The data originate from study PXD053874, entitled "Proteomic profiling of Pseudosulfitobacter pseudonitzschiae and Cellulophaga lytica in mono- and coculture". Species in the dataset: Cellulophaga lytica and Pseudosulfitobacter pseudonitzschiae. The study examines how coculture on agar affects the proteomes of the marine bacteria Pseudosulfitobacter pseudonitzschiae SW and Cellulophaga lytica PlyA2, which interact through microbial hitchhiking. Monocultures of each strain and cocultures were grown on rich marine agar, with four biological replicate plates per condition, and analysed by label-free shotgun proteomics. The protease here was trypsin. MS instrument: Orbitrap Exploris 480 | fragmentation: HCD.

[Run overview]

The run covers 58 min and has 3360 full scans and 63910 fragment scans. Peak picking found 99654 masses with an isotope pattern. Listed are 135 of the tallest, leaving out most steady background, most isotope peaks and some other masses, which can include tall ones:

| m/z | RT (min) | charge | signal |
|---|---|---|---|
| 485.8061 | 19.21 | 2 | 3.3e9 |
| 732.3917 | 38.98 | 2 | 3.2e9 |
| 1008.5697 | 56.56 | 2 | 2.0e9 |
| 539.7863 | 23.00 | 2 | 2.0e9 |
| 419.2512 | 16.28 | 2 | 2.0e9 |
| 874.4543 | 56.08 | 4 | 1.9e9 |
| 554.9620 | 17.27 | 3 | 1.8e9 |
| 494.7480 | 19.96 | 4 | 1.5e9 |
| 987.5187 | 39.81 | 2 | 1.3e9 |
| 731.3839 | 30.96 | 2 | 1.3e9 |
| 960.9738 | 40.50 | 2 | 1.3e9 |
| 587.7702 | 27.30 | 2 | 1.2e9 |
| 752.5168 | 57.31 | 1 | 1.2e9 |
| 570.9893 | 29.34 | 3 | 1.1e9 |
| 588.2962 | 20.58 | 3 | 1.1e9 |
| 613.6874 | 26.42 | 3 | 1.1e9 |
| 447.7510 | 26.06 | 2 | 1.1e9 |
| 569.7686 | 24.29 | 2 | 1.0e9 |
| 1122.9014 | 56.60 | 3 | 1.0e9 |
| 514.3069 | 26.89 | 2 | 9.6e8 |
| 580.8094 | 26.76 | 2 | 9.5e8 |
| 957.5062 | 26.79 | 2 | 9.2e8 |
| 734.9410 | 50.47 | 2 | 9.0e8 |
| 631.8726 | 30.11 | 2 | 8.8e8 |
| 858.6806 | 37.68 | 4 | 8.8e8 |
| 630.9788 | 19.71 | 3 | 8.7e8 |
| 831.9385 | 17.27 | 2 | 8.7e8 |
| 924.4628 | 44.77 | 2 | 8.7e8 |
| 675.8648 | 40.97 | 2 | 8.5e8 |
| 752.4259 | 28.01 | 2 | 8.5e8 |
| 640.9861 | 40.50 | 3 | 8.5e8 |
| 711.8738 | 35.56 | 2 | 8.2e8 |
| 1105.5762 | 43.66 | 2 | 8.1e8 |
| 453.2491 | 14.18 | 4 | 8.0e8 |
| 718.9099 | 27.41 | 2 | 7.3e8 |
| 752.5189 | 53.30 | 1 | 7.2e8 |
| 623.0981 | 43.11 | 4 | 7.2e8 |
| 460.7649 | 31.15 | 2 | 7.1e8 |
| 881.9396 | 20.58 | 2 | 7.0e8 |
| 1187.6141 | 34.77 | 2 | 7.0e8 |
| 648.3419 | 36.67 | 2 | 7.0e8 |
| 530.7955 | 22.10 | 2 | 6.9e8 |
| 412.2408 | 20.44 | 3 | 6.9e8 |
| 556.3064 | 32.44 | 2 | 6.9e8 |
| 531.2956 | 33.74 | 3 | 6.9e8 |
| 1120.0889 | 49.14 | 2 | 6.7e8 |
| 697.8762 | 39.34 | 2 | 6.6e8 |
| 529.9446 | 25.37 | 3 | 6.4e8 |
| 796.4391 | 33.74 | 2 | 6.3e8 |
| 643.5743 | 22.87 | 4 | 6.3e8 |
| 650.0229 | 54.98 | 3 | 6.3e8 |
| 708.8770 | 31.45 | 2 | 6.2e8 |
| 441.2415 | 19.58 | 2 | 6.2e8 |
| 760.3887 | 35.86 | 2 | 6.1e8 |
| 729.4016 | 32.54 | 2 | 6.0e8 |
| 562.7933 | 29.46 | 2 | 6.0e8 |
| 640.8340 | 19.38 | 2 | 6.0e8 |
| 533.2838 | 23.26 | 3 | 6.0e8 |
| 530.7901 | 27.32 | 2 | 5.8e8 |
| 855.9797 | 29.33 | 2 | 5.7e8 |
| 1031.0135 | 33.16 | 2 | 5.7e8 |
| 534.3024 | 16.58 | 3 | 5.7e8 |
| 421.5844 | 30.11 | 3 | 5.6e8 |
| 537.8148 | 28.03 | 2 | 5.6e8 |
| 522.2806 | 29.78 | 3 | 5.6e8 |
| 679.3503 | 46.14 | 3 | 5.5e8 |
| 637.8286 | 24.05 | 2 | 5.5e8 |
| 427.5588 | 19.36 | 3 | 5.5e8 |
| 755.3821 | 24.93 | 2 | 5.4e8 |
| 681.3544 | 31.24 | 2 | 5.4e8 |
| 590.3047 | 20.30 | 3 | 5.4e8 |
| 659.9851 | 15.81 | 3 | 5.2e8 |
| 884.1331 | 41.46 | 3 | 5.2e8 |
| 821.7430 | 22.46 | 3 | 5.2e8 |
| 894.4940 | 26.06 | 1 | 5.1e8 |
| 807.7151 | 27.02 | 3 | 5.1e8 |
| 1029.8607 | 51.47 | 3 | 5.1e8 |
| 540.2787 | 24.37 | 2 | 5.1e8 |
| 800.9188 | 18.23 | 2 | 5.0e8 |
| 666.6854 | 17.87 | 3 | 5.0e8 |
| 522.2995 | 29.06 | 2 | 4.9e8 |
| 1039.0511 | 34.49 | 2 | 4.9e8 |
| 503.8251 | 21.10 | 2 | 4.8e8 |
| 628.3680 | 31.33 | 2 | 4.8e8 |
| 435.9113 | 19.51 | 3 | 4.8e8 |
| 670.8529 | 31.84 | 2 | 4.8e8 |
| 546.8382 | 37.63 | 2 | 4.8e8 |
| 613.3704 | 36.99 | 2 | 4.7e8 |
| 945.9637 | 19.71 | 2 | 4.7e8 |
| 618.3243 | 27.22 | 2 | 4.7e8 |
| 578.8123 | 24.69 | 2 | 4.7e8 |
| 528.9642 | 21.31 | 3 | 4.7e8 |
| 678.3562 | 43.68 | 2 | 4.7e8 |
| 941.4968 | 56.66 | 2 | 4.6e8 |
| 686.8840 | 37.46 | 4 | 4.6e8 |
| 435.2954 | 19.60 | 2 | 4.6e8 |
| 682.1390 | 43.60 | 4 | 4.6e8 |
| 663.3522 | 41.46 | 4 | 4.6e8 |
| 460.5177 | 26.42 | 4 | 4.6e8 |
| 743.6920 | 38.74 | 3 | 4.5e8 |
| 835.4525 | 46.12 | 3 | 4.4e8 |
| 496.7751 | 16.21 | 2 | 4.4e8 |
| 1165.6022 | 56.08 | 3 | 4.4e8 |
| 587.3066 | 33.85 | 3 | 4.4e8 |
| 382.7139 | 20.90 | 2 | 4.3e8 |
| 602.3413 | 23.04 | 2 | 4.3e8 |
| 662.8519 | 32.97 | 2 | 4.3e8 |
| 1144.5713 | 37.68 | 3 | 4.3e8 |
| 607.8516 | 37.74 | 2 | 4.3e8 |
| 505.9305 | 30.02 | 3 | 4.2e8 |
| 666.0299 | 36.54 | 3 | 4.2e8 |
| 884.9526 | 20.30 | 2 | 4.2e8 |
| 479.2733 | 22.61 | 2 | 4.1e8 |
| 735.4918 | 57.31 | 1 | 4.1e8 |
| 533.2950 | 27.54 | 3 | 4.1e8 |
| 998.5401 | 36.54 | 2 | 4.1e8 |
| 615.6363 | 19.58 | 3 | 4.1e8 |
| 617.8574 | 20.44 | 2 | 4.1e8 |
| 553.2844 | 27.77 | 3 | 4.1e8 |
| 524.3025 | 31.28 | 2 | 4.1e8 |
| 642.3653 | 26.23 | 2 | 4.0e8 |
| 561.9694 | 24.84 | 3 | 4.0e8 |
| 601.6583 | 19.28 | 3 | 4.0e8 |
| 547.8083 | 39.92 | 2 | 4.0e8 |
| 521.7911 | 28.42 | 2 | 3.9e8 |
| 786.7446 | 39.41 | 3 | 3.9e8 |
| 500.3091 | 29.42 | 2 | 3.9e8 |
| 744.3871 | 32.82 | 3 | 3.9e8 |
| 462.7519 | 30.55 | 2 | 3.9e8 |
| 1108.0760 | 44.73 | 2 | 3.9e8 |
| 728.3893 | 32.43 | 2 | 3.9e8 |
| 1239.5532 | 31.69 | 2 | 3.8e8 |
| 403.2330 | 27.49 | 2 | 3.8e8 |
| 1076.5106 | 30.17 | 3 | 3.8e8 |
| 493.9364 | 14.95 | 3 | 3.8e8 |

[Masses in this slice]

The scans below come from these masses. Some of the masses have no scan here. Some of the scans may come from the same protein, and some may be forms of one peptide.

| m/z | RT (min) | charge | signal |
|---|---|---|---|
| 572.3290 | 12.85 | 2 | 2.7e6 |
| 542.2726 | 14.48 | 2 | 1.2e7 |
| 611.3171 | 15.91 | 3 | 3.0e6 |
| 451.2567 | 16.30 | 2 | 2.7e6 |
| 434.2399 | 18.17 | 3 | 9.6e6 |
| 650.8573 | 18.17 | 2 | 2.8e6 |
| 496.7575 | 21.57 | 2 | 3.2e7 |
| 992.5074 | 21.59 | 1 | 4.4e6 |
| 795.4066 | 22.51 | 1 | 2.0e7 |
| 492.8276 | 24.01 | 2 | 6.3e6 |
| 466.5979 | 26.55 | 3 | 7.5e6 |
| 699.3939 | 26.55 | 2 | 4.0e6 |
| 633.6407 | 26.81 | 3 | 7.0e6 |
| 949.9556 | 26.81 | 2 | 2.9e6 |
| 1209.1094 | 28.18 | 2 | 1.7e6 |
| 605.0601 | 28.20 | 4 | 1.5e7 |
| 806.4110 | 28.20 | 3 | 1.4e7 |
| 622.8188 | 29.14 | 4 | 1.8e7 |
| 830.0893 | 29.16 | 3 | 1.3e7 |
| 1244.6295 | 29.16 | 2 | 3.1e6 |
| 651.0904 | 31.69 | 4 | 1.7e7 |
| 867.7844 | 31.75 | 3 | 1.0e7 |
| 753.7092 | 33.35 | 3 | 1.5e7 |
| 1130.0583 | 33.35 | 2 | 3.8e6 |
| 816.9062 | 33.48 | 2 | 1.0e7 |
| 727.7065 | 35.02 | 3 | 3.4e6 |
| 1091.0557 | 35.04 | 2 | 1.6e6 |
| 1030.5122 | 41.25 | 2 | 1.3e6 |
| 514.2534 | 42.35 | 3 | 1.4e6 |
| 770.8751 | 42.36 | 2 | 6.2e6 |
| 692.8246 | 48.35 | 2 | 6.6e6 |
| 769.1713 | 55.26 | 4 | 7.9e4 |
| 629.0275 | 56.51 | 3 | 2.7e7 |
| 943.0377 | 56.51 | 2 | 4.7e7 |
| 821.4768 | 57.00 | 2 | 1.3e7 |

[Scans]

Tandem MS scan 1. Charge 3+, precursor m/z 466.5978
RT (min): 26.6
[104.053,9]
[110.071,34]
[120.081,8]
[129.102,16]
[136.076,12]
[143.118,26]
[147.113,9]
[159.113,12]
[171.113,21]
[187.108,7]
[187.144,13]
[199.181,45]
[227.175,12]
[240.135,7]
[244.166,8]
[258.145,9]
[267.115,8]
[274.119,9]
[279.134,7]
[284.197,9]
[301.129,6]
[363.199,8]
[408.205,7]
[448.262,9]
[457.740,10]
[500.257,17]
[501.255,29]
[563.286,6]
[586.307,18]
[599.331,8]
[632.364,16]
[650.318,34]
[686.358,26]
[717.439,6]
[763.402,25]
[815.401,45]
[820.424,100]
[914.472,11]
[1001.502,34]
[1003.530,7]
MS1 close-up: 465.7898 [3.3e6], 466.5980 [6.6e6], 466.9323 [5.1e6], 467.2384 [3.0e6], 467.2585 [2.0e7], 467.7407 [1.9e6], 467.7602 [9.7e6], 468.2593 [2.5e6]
Hits:
1) LLGISVESVHTSR [0.99]
From: Tetratricopeptide TPR_1 repeat-containing protein (Celly_2492, F0RI28)
Fragment matches:
mz,ion
199.181,a2+
815.401,y7+
1001.502,y9+
110.071,imm. H
501.255,y9++
686.358,y6+
143.118,LG-CO internal
171.113,LG internal
586.307,y11++
500.257,y4+
159.113,SV-CO internal
227.175,b2+
914.472,y8+
457.740,y8++
284.197,b3+
258.145,GIS internal
363.199,y3+
599.331,y5+
408.205,y7++
187.108,SV internal
240.135,GIS-H2O internal

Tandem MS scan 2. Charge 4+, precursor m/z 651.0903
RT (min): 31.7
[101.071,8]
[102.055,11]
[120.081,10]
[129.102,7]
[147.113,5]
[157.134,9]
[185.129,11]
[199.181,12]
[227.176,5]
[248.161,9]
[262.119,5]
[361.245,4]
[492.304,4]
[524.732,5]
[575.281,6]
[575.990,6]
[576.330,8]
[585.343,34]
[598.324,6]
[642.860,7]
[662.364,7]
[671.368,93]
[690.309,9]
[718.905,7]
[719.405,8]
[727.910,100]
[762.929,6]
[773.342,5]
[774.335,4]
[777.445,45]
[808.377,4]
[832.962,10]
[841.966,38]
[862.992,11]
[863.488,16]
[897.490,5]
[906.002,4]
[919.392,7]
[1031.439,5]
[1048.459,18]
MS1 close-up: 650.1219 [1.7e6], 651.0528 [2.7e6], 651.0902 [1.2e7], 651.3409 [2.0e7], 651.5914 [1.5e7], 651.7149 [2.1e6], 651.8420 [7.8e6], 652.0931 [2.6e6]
Hits:
1) IAFNEDTQEVIGDWGPRPSKLTK [0.99]
From: Thioredoxin family protein (Celly_0898, F0RDI2)
Fragment matches:
mz,ion
727.910,y13++
671.368,y12++
777.445,y14++
841.966,y15++
585.343,y10++
1048.459,b9+
185.129,b2+
102.055,imm. E
832.962,y15-H2O++
120.081,imm. F
157.134,a2+
690.309,b6+
248.161,y2+
719.405,y13-H2O++ 13C
101.071,imm. Q
642.860,y11++
662.364,y12-H2O++
129.102,y1-H2O+
718.905,y13-H2O++
575.281,b5+
897.490,y16-NH3++
262.119,FN internal
147.113,y1+
1031.439,b9-NH3+
773.342,b7-H2O+
906.002,y16++
361.245,y3+
492.304,y9++
774.335,b7-NH3+

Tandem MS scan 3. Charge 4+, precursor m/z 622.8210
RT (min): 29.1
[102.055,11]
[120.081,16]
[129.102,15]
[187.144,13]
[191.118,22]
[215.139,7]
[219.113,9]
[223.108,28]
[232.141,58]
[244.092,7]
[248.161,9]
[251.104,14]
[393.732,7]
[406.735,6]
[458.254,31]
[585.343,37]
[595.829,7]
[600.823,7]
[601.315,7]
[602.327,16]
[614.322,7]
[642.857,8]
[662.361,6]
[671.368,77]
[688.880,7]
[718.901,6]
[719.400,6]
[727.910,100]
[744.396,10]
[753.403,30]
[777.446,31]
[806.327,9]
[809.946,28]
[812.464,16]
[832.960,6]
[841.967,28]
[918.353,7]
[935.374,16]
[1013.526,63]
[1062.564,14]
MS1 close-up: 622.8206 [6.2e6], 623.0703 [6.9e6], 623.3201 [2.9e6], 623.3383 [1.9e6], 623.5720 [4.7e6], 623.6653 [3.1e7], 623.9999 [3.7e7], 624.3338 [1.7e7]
Compared with scan 2, the neutral mass is about 113.08 Da lighter. Recurring here: scan 2's y2+, y10++, y11++, y12++, y13++, y14++ and y15++. Shifted by that mass: scan 2's b9+ to 935.374 (b8+ here).
Hits:
1) AFNEDTQEVIGDWGPRPSKLTK [0.90]
From: Thioredoxin family protein (Celly_0898, F0RDI2)
Fragment matches:
mz,ion
727.910,y13++
671.368,y12++
585.343,y10++
777.446,y14++
841.967,y15++
191.118,a2+
120.081,imm. F
935.374,b8+
129.102,y1-H2O+
187.144,LT-CO internal
102.055,imm. E
248.161,y2+
219.113,b2+
806.327,b7+
642.857,y11++
918.353,b8-NH3+
244.092,NE internal
215.139,LT internal
662.361,y12-H2O++
719.400,y13-NH3++
718.901,y13-H2O++
832.960,y15-H2O++

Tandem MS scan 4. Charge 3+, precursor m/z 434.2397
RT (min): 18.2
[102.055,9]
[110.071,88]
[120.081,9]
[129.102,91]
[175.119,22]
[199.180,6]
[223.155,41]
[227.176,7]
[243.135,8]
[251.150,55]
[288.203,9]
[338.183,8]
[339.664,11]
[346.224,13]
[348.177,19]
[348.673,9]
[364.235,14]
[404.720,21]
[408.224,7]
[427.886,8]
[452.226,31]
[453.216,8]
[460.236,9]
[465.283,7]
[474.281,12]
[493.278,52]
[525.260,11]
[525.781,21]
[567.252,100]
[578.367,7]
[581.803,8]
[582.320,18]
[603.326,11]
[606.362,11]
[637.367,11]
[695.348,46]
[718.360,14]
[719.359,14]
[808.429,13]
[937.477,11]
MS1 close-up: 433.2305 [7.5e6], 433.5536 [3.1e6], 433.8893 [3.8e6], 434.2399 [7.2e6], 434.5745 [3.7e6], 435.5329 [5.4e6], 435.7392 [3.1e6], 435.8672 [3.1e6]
Hits:
1) HLLEIKDNYR [0.99]
From: Tetratricopeptide TPR_1 repeat-containing protein (Celly_2492, F0RI28)
Fragment matches:
mz,ion
567.252,y4+
110.071,imm. H
251.150,b2+
493.278,b4+
695.348,y5+
223.155,a2+
452.226,y3+
175.119,y1+
404.720,y6++
525.781,y8++
348.177,y5++
582.320,y9++
364.235,b3+
808.429,y6+
346.224,b3-H2O+
606.362,b5+
937.477,y7+
339.664,y5-NH3++
460.236,y7-H2O++
102.055,imm. E
338.183,y2+
243.135,LE internal
465.283,a4+
227.176,LL internal
578.367,a5+
199.180,LL-CO internal

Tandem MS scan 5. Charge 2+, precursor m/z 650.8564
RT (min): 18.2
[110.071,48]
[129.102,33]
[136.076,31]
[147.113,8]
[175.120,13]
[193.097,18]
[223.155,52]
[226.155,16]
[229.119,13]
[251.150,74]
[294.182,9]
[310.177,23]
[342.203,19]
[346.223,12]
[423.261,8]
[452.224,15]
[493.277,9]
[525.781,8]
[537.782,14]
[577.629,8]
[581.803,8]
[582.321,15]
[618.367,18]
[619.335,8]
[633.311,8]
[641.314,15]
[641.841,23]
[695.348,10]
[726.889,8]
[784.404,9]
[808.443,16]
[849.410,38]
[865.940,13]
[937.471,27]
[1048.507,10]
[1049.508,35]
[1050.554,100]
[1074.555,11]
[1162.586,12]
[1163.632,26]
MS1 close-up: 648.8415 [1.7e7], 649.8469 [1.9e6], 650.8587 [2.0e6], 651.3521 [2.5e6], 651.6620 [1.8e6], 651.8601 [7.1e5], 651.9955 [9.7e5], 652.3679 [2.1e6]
Same neutral mass as scan 4, in a different charge state and at about the same time. Shared peaks include that scan's b2+, b4+, y1+, y3+, y5+, y7+, y8++ and y9++.
Hits:
1) HLLEIKDNYR [0.99]
From: Tetratricopeptide TPR_1 repeat-containing protein (Celly_2492, F0RI28)
Fragment matches:
mz,ion
1050.554,y8+
251.150,b2+
223.155,a2+
110.071,imm. H
136.076,imm. Y
937.471,y7+
1163.632,y9+
641.841,p-H2O++
582.321,y9++
452.224,y3+
175.120,y1+
346.223,b3-H2O+
695.348,y5+
493.277,b4+
525.781,y8++

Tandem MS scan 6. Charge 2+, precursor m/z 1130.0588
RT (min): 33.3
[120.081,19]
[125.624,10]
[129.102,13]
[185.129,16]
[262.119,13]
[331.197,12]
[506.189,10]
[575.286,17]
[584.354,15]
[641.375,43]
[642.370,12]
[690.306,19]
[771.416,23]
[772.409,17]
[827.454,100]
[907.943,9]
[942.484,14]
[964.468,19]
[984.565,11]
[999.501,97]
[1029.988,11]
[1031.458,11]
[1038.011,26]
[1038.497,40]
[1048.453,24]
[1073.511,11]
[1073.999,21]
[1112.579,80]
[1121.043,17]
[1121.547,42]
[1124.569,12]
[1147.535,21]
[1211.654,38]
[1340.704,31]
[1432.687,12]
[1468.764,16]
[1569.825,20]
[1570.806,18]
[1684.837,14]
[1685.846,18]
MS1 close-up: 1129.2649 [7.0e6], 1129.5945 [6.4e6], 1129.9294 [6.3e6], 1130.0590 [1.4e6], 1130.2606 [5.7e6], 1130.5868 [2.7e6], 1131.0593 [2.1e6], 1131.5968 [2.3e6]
Against scan 2, the neutral mass is about 342.23 Da lighter. Recurring here: scan 2's b2+, b5+, b6+ and b9+.
Hits:
1) IAFNEDTQEVIGDWGPRPSK [0.99]
From: Thioredoxin family protein (Celly_0898, F0RDI2)
Fragment matches:
mz,ion
827.454,y7+
999.501,y9+
1112.579,y10+
641.375,y6+
1121.547,p-NH3++
1211.654,y11+
1340.704,y12+
1038.011,y18++
1048.453,b9+
1147.535,b10+
1569.825,y14+
690.306,b6+
964.468,y17++
120.081,imm. F
1685.846,y15+ 13C
1121.043,p-H2O++
575.286,b5+
1468.764,y13+
185.129,b2+
584.354,y5+
1684.837,y15+
942.484,y8+
262.119,FN internal
129.102,y1-H2O+
1432.687,b13+
331.197,y3+
1073.511,y19++
506.189,FNED internal

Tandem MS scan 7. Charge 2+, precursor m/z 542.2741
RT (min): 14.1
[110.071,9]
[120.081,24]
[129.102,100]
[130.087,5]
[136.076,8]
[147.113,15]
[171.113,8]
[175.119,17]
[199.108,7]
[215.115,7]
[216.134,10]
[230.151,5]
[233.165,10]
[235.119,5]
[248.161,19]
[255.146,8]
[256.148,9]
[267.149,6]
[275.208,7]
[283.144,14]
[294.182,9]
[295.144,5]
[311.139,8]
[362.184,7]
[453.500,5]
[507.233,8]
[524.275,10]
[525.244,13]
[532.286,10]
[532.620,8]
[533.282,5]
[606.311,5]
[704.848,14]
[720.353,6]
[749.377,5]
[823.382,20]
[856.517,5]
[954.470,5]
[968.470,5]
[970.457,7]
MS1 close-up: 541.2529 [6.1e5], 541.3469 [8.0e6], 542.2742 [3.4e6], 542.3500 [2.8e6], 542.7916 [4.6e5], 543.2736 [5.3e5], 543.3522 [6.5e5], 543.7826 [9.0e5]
Hits:
1) IFGTTSENSK [0.90]
From: Tetratricopeptide TPR_1 repeat-containing protein (Celly_2492, F0RI28)
Fragment matches:
mz,ion
129.102,y1-H2O+
120.081,imm. F
823.382,y8+
147.113,y1+
233.165,a2+
216.134,y2-H2O+
970.457,y9+
130.087,y1-NH3+

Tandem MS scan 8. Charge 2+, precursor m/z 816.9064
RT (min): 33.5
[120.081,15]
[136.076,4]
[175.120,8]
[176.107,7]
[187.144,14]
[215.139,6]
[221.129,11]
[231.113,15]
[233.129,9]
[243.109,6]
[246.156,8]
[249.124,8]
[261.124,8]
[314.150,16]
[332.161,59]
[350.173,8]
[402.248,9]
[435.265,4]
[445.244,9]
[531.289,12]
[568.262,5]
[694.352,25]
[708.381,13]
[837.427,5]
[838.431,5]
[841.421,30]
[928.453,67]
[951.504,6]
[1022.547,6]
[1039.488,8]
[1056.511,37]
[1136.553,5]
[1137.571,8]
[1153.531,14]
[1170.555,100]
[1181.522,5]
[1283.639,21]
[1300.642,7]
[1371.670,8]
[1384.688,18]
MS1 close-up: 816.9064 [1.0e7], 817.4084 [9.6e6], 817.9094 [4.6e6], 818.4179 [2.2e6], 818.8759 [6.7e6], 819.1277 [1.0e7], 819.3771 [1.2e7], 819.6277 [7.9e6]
Hits:
1) FTTINQSFYENLR [0.99]
From: Tetratricopeptide TPR_1 repeat-containing protein (Celly_2492, F0RI28)
Fragment matches:
mz,ion
1170.555,y9+
928.453,y7+
332.161,b3-H2O+
1056.511,y8+
841.421,y6+
694.352,y5+
1283.639,y10+
1384.688,y11+
120.081,imm. F
231.113,b2-H2O+
187.144,TI-CO internal
1153.531,y9-NH3+
531.289,y4+
221.129,a2+
402.248,y3+
445.244,b4-H2O+
350.173,b3+
249.124,b2+
1039.488,y8-NH3+
175.120,y1+
243.109,NQ internal
215.139,TI internal
136.076,imm. Y

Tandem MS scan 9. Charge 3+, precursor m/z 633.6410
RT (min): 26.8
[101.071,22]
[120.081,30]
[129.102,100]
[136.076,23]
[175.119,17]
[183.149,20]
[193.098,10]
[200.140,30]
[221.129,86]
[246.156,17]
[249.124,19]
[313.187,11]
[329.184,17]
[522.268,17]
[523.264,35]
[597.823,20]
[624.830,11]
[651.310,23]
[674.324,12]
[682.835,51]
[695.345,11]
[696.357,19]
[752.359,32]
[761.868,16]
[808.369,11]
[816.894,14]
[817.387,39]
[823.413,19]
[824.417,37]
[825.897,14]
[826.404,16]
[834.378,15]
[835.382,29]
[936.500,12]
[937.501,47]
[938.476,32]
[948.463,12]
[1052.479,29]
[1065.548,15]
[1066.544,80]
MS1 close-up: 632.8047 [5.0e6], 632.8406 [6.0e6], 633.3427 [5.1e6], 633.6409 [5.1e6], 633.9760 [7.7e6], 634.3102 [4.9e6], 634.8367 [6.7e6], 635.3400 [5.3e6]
Hits:
1) TFQGTPSKNWTEFEAR [0.99]
From: Tetratricopeptide TPR_1 repeat-containing protein (Celly_2492, F0RI28)
Fragment matches:
mz,ion
221.129,a2+
682.835,y11++
817.387,y14-NH3++
752.359,y6+
120.081,imm. F
1052.479,y8+
651.310,y5+
101.071,imm. Q
249.124,b2+
246.156,y2+
175.119,y1+
522.268,y4+
761.868,y13++
826.404,y14++ 13C
816.894,y14-H2O++
825.897,y14++
674.324,y11-NH3++
313.187,PSK internal
Probably mixed in: AKELQEFIMR, charge 2, m/z 632.84; its peaks: b2+ 200.140, b3+ 329.184, y6+ 823.413, y7+ 936.500, y8+ 1065.548

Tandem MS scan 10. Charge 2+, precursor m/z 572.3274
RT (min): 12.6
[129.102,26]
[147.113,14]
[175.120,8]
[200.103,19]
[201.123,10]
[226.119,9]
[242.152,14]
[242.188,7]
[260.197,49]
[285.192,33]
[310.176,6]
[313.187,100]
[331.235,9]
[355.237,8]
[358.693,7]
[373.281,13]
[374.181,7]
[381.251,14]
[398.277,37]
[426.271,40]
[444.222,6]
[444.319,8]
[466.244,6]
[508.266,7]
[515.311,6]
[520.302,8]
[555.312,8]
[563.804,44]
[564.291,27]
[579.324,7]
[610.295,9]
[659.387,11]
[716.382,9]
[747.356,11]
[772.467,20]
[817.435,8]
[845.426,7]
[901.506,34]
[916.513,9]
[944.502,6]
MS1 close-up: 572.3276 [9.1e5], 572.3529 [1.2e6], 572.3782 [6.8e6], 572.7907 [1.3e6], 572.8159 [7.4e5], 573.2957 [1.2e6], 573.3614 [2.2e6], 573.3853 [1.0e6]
Hits:
1) NKELTQAALR [0.99]
From: Tetratricopeptide TPR_1 repeat-containing protein (Celly_2492, F0RI28)
Fragment matches:
mz,ion
563.804,p-NH3++
901.506,y8+
772.467,y7+
659.387,y6+
226.119,b2-NH3+
175.120,y1+
515.311,y9++

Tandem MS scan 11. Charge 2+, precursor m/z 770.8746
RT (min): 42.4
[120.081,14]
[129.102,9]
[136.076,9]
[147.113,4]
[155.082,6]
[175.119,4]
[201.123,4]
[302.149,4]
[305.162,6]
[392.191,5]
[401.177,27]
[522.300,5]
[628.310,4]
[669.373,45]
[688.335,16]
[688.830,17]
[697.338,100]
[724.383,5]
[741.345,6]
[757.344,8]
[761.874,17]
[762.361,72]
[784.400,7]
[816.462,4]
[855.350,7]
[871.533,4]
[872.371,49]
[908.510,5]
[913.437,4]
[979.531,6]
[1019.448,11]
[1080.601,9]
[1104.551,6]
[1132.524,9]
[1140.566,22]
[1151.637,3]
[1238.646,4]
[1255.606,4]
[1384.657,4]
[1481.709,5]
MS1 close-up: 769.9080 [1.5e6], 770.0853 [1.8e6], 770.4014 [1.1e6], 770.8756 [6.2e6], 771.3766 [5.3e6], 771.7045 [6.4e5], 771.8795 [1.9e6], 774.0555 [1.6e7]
Hits:
1) REDNLEDFISRF [0.99]
From: Tetratricopeptide TPR_1 repeat-containing protein (Celly_2492, F0RI28)
Fragment matches:
mz,ion
762.361,p-NH3++
872.371,b7+
669.373,y5+
401.177,b3+
1140.566,y9+
688.830,b11++ 13C
761.874,p-H2O++
688.335,b11++
120.081,imm. F
1019.448,b8+
1132.524,b9+
757.344,b6+
855.350,b7-NH3+
784.400,y6+
305.162,y2-NH3+
392.191,y3-NH3+
522.300,y4+
1255.606,y10+
1384.657,y11+
913.437,y7+
201.123,IS internal
628.310,b5+

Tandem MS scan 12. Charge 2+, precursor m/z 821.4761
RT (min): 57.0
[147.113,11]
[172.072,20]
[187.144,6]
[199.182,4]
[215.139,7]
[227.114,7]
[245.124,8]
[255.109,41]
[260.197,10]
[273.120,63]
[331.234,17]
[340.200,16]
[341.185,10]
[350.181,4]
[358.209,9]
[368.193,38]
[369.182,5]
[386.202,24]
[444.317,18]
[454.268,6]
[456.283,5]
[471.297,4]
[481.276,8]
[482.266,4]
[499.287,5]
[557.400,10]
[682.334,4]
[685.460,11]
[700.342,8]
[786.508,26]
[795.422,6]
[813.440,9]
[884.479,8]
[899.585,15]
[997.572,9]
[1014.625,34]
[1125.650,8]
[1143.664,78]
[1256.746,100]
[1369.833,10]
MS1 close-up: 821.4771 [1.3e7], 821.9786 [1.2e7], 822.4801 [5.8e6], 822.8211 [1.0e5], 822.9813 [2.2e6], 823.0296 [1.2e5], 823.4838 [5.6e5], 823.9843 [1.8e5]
Hits:
1) GNTIIEDLTQLLALK [0.99]
From: Thioredoxin family protein (Celly_0898, F0RDI2)
Fragment matches:
mz,ion
1256.746,y11+
1143.664,y10+
273.120,b3+
255.109,b3-H2O+
368.193,b4-H2O+
1014.625,y9+
786.508,y7+
386.202,b4+
172.072,b2+
444.317,y4+
331.234,y3+
899.585,y8+
685.460,y6+
147.113,y1+
1369.833,y12+
557.400,y5+
260.197,y2+
358.209,a4+
481.276,b5-H2O+
245.124,a3+
1125.650,y10-H2O+
215.139,TI internal
187.144,TI-CO internal
369.182,b4-NH3+
456.283,LTQL internal
499.287,b5+
482.266,b5-NH3+

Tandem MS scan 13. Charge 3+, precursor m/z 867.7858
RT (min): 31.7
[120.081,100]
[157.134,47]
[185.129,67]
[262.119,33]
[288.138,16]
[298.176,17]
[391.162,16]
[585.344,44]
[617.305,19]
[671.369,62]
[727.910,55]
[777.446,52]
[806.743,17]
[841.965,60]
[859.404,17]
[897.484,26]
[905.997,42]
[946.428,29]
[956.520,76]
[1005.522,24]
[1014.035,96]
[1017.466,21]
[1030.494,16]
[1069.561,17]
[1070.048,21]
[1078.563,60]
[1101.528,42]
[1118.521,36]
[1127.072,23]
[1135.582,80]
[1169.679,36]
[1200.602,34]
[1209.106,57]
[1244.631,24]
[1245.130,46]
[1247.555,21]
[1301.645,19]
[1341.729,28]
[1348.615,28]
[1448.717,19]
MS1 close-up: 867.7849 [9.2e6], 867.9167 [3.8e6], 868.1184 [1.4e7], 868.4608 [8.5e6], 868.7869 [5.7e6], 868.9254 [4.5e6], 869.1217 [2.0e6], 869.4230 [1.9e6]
Same neutral mass as scan 2, in a different charge state and at about the same time. Shared peaks include scan 2's b2+, y10++, y12++, y13++, y14++, y15++ and y16++.
Hits:
1) IAFNEDTQEVIGDWGPRPSKLTK [0.99]
From: Thioredoxin family protein (Celly_0898, F0RDI2)
Fragment matches:
mz,ion
120.081,imm. F
1014.035,y18++
1135.582,y20++
956.520,y17++
185.129,b2+
671.369,y12++
841.965,y15++
1078.563,y19++
1209.106,y21++
727.910,y13++
777.446,y14++
157.134,a2+
1245.130,y22++ 13C
585.344,y10++
905.997,y16++
1169.679,y10+
1200.602,y21-NH3++
262.119,FN internal
1341.729,y12+
897.484,y16-NH3++
1244.631,y22++
1005.522,y18-NH3++
1127.072,y20-NH3++
1070.048,y19-NH3++
391.162,FNE internal

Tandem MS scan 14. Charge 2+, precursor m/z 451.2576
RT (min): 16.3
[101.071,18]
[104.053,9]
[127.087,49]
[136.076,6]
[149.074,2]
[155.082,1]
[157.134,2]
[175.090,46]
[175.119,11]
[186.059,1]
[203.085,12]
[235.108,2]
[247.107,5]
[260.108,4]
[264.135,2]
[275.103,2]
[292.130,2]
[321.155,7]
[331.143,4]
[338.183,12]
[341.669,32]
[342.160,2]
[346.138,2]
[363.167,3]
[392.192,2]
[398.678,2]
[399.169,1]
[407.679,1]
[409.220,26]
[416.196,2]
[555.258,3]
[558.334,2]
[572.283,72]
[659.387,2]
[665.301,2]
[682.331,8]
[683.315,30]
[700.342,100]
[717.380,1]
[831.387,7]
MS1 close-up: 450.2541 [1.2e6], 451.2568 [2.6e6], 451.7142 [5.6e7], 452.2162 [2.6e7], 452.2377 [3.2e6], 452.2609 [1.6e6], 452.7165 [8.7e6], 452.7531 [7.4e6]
Hits:
1) ELTQAALR [0.40]
From: Tetratricopeptide TPR_1 repeat-containing protein (Celly_2492, F0RI28), if the peptide is right
Fragment matches:
mz,ion
101.071,imm. Q
175.119,y1+
659.387,y6+
558.334,y5+
Probably mixed in: AMQYAYR, charge 2, m/z 451.71; its peaks: b2+ 203.085, b3+ 331.143, y2+ 338.183, y3+ 409.220, y4+ 572.283, y5+ 700.342, y6+ 831.387

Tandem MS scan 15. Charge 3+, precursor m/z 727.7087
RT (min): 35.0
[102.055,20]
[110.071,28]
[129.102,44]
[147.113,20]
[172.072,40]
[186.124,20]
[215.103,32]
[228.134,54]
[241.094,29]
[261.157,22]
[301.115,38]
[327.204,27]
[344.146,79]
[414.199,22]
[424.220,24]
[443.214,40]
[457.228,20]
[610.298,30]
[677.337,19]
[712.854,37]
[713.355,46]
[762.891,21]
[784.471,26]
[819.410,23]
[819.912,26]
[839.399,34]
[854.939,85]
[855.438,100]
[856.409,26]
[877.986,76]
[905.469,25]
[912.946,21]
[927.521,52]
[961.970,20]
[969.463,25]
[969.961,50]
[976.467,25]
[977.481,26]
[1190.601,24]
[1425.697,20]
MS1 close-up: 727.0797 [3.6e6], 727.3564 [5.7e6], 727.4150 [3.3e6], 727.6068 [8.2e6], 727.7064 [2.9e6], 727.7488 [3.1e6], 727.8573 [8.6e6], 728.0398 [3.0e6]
Hits:
1) NGSLTPEFKQELQVWYNK [0.90]
From: Thioredoxin family protein (Celly_0898, F0RDI2)
Fragment matches:
mz,ion
855.438,y13++ 13C
854.939,y13++
129.102,y1-H2O+
172.072,b2+
610.298,y4+
241.094,b3-H2O+
905.469,y14++
424.220,y3+
261.157,y2+
147.113,y1+
102.055,imm. E

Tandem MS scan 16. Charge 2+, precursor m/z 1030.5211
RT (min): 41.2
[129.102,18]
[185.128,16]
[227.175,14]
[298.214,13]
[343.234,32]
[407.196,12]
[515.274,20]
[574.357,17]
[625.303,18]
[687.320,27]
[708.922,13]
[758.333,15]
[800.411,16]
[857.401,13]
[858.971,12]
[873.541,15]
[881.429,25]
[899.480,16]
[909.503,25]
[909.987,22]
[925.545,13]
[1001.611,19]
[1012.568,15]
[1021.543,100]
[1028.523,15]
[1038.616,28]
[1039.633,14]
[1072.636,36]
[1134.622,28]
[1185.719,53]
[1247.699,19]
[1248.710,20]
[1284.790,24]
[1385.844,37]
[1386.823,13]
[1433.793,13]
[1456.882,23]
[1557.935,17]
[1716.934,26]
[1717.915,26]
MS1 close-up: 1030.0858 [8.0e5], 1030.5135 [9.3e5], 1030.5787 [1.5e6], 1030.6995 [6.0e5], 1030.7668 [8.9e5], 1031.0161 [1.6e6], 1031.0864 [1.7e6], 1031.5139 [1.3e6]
Hits:
1) LIAFNEDTQEVIGDWGPR [0.90]
From: Thioredoxin family protein (Celly_0898, F0RDI2)
Fragment matches:
mz,ion
687.320,y6+
515.274,y4+
800.411,y7+
899.480,y8+
1028.523,y9+
227.175,b2+
298.214,b3+

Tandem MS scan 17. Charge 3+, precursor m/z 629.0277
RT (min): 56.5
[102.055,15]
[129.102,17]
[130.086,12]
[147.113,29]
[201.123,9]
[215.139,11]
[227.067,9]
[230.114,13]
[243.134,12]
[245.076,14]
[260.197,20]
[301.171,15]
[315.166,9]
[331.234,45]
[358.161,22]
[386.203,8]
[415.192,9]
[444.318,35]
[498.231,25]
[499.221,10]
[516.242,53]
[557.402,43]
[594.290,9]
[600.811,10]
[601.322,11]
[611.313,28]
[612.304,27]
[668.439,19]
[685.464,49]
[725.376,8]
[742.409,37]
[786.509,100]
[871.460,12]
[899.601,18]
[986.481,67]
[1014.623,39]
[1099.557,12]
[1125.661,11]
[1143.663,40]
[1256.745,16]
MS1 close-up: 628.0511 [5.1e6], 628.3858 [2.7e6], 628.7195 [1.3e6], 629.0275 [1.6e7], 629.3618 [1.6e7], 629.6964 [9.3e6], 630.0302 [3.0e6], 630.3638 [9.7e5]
Against scan 12, the neutral mass is about 243.12 Da heavier. Shared peaks include scan 12's y4+, y5+, y6+, y7+, y8+, y9+, y10+ and y11+. Moved by the same mass: scan 12's b2+ to 415.192 (b4+ here), b3+ to 516.242 (b5+ here), b5+ to 742.409 (b7+ here).
Hits:
1) DKGNTIIEDLTQLLALK [0.99]
From: Thioredoxin family protein (Celly_0898, F0RDI2)
Fragment matches:
mz,ion
786.509,y7+
986.481,b9+
516.242,b5+
685.464,y6+
331.234,y3+
557.402,y5+
1143.663,y10+
1014.623,y9+
742.409,b7+
444.318,y4+
147.113,y1+
611.313,b6-H2O+
612.304,b6-NH3+
498.231,b5-H2O+
358.161,IED internal
260.197,y2+
668.439,y6-NH3+
899.601,y8+
129.102,y1-H2O+
1256.745,y11+
102.055,imm. E
245.076,ED internal
230.114,TQ internal
130.086,y1-NH3+
871.460,b8+
1099.557,b10+
243.134,IE internal
215.139,TI internal
1125.661,y10-H2O+
600.811,b11++
315.166,b6++
415.192,b4+
227.067,ED-H2O internal
386.203,GNTI internal

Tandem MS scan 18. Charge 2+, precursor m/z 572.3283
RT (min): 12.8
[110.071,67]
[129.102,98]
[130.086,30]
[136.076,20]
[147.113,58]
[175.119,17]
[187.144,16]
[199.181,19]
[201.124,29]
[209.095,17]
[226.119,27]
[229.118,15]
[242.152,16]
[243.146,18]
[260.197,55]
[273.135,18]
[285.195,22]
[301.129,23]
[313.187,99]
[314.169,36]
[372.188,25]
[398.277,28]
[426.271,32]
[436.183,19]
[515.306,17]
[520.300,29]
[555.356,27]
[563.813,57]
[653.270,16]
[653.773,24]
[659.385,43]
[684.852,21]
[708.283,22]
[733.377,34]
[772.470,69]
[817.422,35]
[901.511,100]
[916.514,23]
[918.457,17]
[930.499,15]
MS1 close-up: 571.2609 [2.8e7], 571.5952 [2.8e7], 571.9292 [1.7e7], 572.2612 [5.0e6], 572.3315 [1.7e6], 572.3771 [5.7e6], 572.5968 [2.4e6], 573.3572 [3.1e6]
Same precursor as scan 10 and at about the same time. The peaks in common include scan 10's y1+, y6+, y7+, y8+ and y9++.
Hits:
1) NKELTQAALR [0.99]
From: Tetratricopeptide TPR_1 repeat-containing protein (Celly_2492, F0RI28)
Fragment matches:
mz,ion
901.511,y8+
772.470,y7+
563.813,p-NH3++
659.385,y6+
226.119,b2-NH3+
372.188,b3+
243.146,b2+
515.306,y9++
175.119,y1+

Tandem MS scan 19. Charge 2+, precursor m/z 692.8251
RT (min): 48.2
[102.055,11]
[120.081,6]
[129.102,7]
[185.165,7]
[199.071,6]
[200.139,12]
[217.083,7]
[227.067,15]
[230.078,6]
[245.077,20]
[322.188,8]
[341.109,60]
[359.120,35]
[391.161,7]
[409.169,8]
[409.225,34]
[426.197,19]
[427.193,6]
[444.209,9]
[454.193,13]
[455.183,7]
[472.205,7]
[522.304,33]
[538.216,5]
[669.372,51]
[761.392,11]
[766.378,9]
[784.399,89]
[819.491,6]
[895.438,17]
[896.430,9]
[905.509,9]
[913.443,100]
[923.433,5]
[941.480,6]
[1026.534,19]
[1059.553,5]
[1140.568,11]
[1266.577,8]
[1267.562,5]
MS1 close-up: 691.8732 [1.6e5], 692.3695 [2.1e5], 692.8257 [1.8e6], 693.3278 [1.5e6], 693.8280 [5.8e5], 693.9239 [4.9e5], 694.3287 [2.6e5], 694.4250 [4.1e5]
Relative to scan 11, the neutral mass is about 156.10 Da lighter. The peaks in common include scan 11's y4+, y5+, y6+, y7+ and y9+. Moved by the same mass: that scan's b3+ to 245.077 (b2+ here), b5+ to 472.205 (b4+ here).
Hits:
1) EDNLEDFISRF [0.99]
From: Tetratricopeptide TPR_1 repeat-containing protein (Celly_2492, F0RI28)
Fragment matches:
mz,ion
913.443,y7+
784.399,y6+
341.109,b3-H2O+
669.372,y5+
359.120,b3+
522.304,y4+
245.077,b2+
1026.534,y8+
895.438,y7-H2O+
227.067,b2-H2O+
454.193,b4-H2O+
102.055,a1+
1140.568,y9+
444.209,a4+
322.188,y2+
472.205,b4+
217.083,a2+
455.183,b4-NH3+
120.081,imm. F
230.078,DN internal

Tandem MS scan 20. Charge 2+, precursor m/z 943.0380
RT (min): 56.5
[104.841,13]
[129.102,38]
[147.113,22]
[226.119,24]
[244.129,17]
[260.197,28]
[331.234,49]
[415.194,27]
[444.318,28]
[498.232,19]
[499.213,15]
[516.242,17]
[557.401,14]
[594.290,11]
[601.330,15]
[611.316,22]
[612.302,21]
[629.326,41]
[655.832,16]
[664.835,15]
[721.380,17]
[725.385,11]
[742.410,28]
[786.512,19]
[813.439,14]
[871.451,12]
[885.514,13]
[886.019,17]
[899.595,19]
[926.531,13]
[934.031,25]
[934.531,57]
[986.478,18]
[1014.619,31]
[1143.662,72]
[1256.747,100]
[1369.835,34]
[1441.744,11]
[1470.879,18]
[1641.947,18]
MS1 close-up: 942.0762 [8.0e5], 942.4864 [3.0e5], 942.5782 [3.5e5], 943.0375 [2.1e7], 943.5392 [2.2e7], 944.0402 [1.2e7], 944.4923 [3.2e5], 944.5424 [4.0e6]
The same neutral mass as scan 17, in a different charge state and at about the same time. The peaks in common include that scan's y3+, y4+, y5+, y7+, y8+, y9+, y10+ and y11+.
Hits:
1) DKGNTIIEDLTQLLALK [0.99]
From: Thioredoxin family protein (Celly_0898, F0RDI2)
Fragment matches:
mz,ion
1256.747,y11+
1143.662,y10+
934.531,p-NH3++
331.234,y3+
629.326,b6+
129.102,y1-H2O+
1369.835,y12+
1014.619,y9+
260.197,y2+
742.410,b7+
444.318,y4+
415.194,b4+
934.031,p-H2O++
226.119,b2-H2O+
611.316,b6-H2O+
147.113,y1+
612.302,b6-NH3+
498.232,b5-H2O+
786.512,y7+
899.595,y8+
1641.947,y15+
1470.879,y13+
986.478,b9+
721.380,b13++
244.129,b2+
516.242,b5+
886.019,y16++ 13C
655.832,b12-H2O++
601.330,a6+
664.835,b12++
499.213,b5-NH3+
813.439,b15++
557.401,y5+
885.514,y16++
871.451,b8+
725.385,b7-NH3+
1441.744,b13+

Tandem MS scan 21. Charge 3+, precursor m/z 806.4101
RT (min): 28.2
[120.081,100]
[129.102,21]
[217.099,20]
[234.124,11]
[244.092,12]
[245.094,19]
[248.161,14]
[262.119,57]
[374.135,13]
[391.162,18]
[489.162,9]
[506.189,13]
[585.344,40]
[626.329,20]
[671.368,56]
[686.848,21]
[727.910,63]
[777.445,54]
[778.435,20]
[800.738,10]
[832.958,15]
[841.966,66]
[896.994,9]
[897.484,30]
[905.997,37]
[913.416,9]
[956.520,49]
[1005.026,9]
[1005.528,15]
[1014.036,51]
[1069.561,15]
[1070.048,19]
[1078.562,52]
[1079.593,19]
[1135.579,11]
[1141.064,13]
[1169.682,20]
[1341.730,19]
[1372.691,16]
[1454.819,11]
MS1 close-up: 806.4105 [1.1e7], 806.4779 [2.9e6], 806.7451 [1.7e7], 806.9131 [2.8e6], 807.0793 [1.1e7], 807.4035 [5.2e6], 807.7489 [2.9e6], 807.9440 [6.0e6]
Compared with scan 3, this peptide measures about 71.05 Da lighter. Recurring here: scan 3's y2+, y10++, y12++, y13++, y14++ and y15++.
Hits:
1) FNEDTQEVIGDWGPRPSKLTK [0.99]
From: Thioredoxin family protein (Celly_0898, F0RDI2)
Fragment matches:
mz,ion
120.081,imm. F
841.966,y15++
727.910,y13++
262.119,b2+
671.368,y12++
777.445,y14++
1078.562,y19++
1014.036,y18++
956.520,y17++
585.344,y10++
905.997,y16++
897.484,y16-NH3++
129.102,y1-H2O+
1169.682,y10+
245.094,b2-NH3+
1070.048,y19-NH3++
1341.730,y12+
391.162,b3+
1005.528,y18-NH3++
832.958,y15-H2O++
248.161,y2+
374.135,b3-NH3+
506.189,b4+
244.092,NE internal
234.124,a2+
1454.819,y13+
1135.579,y20++
800.738,p-NH3+++
1005.026,y18-H2O++
896.994,y16-H2O++
489.162,b4-NH3+

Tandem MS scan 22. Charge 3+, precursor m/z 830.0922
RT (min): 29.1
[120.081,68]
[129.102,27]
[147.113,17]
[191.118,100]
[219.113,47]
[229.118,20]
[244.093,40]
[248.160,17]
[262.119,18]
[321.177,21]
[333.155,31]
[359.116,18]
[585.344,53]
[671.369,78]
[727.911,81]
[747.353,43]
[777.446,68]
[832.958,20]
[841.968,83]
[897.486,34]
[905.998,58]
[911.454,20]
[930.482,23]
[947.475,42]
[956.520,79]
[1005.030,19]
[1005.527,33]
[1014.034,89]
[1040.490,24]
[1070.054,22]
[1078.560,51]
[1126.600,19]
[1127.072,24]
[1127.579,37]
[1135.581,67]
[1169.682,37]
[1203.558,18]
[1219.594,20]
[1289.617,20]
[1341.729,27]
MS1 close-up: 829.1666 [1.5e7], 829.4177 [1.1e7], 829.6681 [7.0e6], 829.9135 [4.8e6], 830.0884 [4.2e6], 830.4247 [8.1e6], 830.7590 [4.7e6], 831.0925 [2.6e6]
Same neutral mass as scan 3, in a different charge state and at about the same time. Recurring here: that scan's b2+, y2+, y10++, y12++, y13++, y14++ and y15++.
Hits:
1) AFNEDTQEVIGDWGPRPSKLTK [0.99]
From: Thioredoxin family protein (Celly_0898, F0RDI2)
Fragment matches:
mz,ion
191.118,a2+
1014.034,y18++
841.968,y15++
727.911,y13++
956.520,y17++
671.369,y12++
120.081,imm. F
777.446,y14++
1135.581,y20++
905.998,y16++
585.344,y10++
1078.560,y19++
219.113,b2+
244.093,NE internal
1169.682,y10+
1127.579,y20-NH3++ 13C
897.486,y16-NH3++
1005.527,y18-NH3++
333.155,b3+
1341.729,y12+
129.102,y1-H2O+
1127.072,y20-NH3++
229.118,EV internal
832.958,y15-H2O++
1005.030,y18-H2O++
262.119,FN internal
248.160,y2+
147.113,y1+

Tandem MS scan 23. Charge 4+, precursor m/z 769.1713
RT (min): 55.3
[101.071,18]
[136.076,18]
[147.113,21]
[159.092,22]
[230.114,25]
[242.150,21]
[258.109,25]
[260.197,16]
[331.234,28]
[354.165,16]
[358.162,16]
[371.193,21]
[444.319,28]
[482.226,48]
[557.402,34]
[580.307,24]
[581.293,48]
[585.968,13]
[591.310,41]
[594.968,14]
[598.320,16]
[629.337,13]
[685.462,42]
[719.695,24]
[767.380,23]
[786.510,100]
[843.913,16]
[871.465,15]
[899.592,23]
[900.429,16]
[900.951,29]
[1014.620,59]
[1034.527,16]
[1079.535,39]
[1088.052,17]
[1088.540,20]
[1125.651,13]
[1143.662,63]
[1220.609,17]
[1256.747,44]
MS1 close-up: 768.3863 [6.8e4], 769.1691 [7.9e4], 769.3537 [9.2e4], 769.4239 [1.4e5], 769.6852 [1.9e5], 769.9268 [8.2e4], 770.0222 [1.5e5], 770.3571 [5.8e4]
Compared with scan 20, the neutral mass is about 1188.59 Da heavier. Recurring here: scan 20's y3+, y4+, y5+, y7+, y8+, y9+, y10+ and y11+.
Hits:
1) QELQVWYNKDKGNTIIEDLTQLLALK [0.99]
From: Thioredoxin family protein (Celly_0898, F0RDI2)
Fragment matches:
mz,ion
786.510,y7+
1143.662,y10+
1014.620,y9+
581.293,b5-NH3+
482.226,b4-NH3+
1256.747,y11+
685.462,y6+
1079.535,b18-NH3++
557.402,y5+
900.951,b15-NH3++
331.234,y3+
444.319,y4+
230.114,a2+
258.109,b2+
580.307,b5-H2O+
767.380,b6-NH3+
899.592,y8+
159.092,imm. W
147.113,y1+
371.193,b3+
242.150,LQ internal
101.071,a1+
136.076,imm. Y
358.162,IED internal
354.165,b3-NH3+
598.320,b5+
260.197,y2+
843.913,b14-H2O++
1125.651,y10-H2O+

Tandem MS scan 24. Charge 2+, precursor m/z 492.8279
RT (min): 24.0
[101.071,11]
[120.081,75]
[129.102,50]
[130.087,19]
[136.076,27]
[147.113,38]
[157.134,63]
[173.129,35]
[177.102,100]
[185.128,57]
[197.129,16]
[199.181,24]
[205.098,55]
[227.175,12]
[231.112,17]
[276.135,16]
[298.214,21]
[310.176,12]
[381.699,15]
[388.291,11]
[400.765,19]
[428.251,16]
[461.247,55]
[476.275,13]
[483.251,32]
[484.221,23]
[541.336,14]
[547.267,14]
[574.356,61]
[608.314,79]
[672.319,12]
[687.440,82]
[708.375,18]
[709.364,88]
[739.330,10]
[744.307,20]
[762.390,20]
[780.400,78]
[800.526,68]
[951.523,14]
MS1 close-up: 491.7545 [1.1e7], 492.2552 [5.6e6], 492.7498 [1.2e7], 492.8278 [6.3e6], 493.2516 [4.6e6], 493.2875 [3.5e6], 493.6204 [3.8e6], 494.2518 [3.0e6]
Hits:
1) ALLLADKIK [0.99]
From: Tetratricopeptide TPR_1 repeat-containing protein (Celly_2492, F0RI28)
Fragment matches:
mz,ion
687.440,y6+
800.526,y7+
157.134,a2+
574.356,y5+
185.128,b2+
129.102,y1-H2O+
147.113,y1+
298.214,b3+
130.087,y1-NH3+
400.765,y7++
428.251,LADK internal
388.291,y3+
Probably mixed in: GFATFANTR, charge 2, m/z 492.75; its peaks: b2+ 205.098, b3+ 276.135, y4+ 461.247, y5+ 608.314, y6+ 709.364, y7+ 780.400

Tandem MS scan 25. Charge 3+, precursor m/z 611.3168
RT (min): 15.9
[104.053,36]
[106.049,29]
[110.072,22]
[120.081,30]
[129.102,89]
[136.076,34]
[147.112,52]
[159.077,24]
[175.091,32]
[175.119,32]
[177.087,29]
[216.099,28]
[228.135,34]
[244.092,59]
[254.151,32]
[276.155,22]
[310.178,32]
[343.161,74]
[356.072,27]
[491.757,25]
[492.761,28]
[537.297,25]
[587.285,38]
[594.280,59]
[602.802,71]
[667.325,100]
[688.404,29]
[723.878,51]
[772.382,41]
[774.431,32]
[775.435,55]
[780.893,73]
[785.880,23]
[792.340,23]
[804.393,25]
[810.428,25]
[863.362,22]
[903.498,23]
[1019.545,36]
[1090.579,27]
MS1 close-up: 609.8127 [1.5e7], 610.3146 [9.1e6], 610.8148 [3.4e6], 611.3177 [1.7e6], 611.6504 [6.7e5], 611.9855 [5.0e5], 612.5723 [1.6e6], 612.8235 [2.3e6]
Hits:
1) ASINLSENNKSHLNYK [0.90]
From: Tetratricopeptide TPR_1 repeat-containing protein (Celly_2492, F0RI28)
Fragment matches:
mz,ion
667.325,y11++
129.102,y1-H2O+
780.893,y13++
147.112,y1+
723.878,y12++
772.382,y13-NH3++
136.076,imm. Y
254.151,b3-H2O+
310.178,y2+
537.297,y4+
159.077,b2+
110.072,imm. H

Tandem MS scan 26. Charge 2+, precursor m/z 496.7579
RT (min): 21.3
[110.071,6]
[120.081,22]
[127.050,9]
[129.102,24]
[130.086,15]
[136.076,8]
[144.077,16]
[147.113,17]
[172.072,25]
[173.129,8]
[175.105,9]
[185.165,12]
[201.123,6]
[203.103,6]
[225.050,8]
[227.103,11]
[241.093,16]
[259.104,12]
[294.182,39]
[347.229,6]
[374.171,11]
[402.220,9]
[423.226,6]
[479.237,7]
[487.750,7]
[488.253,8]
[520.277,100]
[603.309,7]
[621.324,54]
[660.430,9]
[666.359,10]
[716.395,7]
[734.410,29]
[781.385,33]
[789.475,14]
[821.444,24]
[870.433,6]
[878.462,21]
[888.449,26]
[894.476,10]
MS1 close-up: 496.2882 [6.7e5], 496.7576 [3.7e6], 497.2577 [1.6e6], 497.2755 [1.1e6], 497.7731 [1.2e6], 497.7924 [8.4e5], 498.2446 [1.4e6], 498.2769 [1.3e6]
Hits:
1) NGSLTPEFK [0.99]
From: Thioredoxin family protein (Celly_0898, F0RDI2)
Fragment matches:
mz,ion
520.277,y4+
621.324,y5+
294.182,y2+
734.410,y6+
172.072,b2+
129.102,y1-H2O+
821.444,y7+
120.081,imm. F
878.462,y8+
147.113,y1+
144.077,a2+
241.093,b3-H2O+
130.086,y1-NH3+
259.104,b3+
227.103,PE internal
374.171,PEF internal
402.220,y7-H2O++
173.129,SL-CO internal
488.253,p-H2O++ 13C
487.750,p-H2O++
603.309,y5-H2O+
716.395,y6-H2O+
201.123,SL internal
423.226,y3+

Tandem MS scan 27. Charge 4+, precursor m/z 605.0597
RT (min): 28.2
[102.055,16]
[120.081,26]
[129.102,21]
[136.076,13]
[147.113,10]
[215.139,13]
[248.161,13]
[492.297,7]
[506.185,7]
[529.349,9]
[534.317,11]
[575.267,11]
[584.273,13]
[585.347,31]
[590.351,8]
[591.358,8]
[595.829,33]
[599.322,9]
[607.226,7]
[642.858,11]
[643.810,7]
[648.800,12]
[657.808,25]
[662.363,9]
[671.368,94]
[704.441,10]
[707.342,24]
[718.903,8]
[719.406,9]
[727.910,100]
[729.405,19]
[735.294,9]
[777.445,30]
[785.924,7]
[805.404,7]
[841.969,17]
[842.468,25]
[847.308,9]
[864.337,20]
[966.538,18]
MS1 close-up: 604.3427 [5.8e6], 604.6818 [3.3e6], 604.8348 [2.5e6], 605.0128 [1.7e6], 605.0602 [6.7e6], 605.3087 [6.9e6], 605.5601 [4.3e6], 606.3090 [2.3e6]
Same neutral mass as scan 21, in a different charge state and at about the same time. Recurring here: scan 21's b4+, y2+, y10++, y12++, y13++, y14++ and y15++.
Hits:
1) FNEDTQEVIGDWGPRPSKLTK [0.99]
From: Thioredoxin family protein (Celly_0898, F0RDI2)
Fragment matches:
mz,ion
727.910,y13++
671.368,y12++
585.347,y10++
777.445,y14++
120.081,imm. F
842.468,y15++ 13C
129.102,y1-H2O+
864.337,b7+
841.969,y15++
102.055,imm. E
215.139,LT internal
248.161,y2+
642.858,y11++
147.113,y1+
735.294,b6+
847.308,b7-NH3+
662.363,y12-H2O++
719.406,y13-NH3++
718.903,y13-H2O++
506.185,b4+

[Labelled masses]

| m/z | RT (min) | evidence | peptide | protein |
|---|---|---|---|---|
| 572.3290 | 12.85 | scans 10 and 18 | NKELTQAALR | Tetratricopeptide TPR_1 repeat-containing protein (F0RI28) |
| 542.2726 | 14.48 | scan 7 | IFGTTSENSK | Tetratricopeptide TPR_1 repeat-containing protein (F0RI28) |
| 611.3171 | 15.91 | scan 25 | ASINLSENNKSHLNYK | Tetratricopeptide TPR_1 repeat-containing protein (F0RI28) |
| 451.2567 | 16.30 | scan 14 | ELTQAALR (only a guess) | Tetratricopeptide TPR_1 repeat-containing protein (F0RI28), if the peptide is right |
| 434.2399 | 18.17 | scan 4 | HLLEIKDNYR | Tetratricopeptide TPR_1 repeat-containing protein (F0RI28) |
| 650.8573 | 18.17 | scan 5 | HLLEIKDNYR | Tetratricopeptide TPR_1 repeat-containing protein (F0RI28) |
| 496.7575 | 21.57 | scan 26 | NGSLTPEFK | Thioredoxin family protein (F0RDI2) |
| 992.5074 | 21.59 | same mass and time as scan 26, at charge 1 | NGSLTPEFK | Thioredoxin family protein (F0RDI2) |
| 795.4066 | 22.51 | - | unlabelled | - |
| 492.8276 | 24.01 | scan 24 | ALLLADKIK | Tetratricopeptide TPR_1 repeat-containing protein (F0RI28) |
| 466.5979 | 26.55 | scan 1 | LLGISVESVHTSR | Tetratricopeptide TPR_1 repeat-containing protein (F0RI28) |
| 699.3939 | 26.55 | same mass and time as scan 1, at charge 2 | LLGISVESVHTSR | Tetratricopeptide TPR_1 repeat-containing protein (F0RI28) |
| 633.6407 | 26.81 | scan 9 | TFQGTPSKNWTEFEAR | Tetratricopeptide TPR_1 repeat-containing protein (F0RI28) |
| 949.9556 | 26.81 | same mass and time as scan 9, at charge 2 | TFQGTPSKNWTEFEAR | Tetratricopeptide TPR_1 repeat-containing protein (F0RI28) |
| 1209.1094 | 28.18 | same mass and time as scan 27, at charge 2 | FNEDTQEVIGDWGPRPSKLTK | Thioredoxin family protein (F0RDI2) |
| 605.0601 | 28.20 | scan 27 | FNEDTQEVIGDWGPRPSKLTK | Thioredoxin family protein (F0RDI2) |
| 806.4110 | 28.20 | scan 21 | FNEDTQEVIGDWGPRPSKLTK | Thioredoxin family protein (F0RDI2) |
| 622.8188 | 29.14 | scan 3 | AFNEDTQEVIGDWGPRPSKLTK | Thioredoxin family protein (F0RDI2) |
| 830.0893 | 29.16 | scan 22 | AFNEDTQEVIGDWGPRPSKLTK | Thioredoxin family protein (F0RDI2) |
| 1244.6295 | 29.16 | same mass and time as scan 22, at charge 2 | AFNEDTQEVIGDWGPRPSKLTK | Thioredoxin family protein (F0RDI2) |
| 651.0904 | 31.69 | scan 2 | IAFNEDTQEVIGDWGPRPSKLTK | Thioredoxin family protein (F0RDI2) |
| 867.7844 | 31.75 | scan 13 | IAFNEDTQEVIGDWGPRPSKLTK | Thioredoxin family protein (F0RDI2) |
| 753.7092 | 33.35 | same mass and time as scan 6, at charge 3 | IAFNEDTQEVIGDWGPRPSK | Thioredoxin family protein (F0RDI2) |
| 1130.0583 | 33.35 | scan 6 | IAFNEDTQEVIGDWGPRPSK | Thioredoxin family protein (F0RDI2) |
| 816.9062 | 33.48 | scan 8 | FTTINQSFYENLR | Tetratricopeptide TPR_1 repeat-containing protein (F0RI28) |
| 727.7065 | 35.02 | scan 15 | NGSLTPEFKQELQVWYNK | Thioredoxin family protein (F0RDI2) |
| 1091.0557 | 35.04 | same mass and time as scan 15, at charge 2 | NGSLTPEFKQELQVWYNK | Thioredoxin family protein (F0RDI2) |
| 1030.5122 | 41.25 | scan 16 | LIAFNEDTQEVIGDWGPR | Thioredoxin family protein (F0RDI2) |
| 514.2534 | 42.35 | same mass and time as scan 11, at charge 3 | REDNLEDFISRF | Tetratricopeptide TPR_1 repeat-containing protein (F0RI28) |
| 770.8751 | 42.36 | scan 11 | REDNLEDFISRF | Tetratricopeptide TPR_1 repeat-containing protein (F0RI28) |
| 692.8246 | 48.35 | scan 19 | EDNLEDFISRF | Tetratricopeptide TPR_1 repeat-containing protein (F0RI28) |
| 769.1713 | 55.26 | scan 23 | QELQVWYNKDKGNTIIEDLTQLLALK | Thioredoxin family protein (F0RDI2) |
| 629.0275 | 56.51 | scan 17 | DKGNTIIEDLTQLLALK | Thioredoxin family protein (F0RDI2) |
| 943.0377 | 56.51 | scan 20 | DKGNTIIEDLTQLLALK | Thioredoxin family protein (F0RDI2) |
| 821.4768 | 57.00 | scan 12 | GNTIIEDLTQLLALK | Thioredoxin family protein (F0RDI2) |

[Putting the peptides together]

- Scans 1, 4, 5, 7, 8, 9, 10, 11, 18, 19, 24 and 25: 10 peptides of Tetratricopeptide TPR_1 repeat-containing protein (Celly_2492, F0RI28). These scans cover residues 99-107, 262-277, 311-330, 410-419, 452-480, 509-521 and 532-543 of its 543 residues. Scan 14 may belong here too.
- Scans 2, 3, 6, 12, 13, 15, 16, 17, 20, 21, 22, 23, 26 and 27: 10 peptides of Thioredoxin family protein (Celly_0898, F0RDI2). These scans cover residues 143-166 and 175-209 of its 209 residues.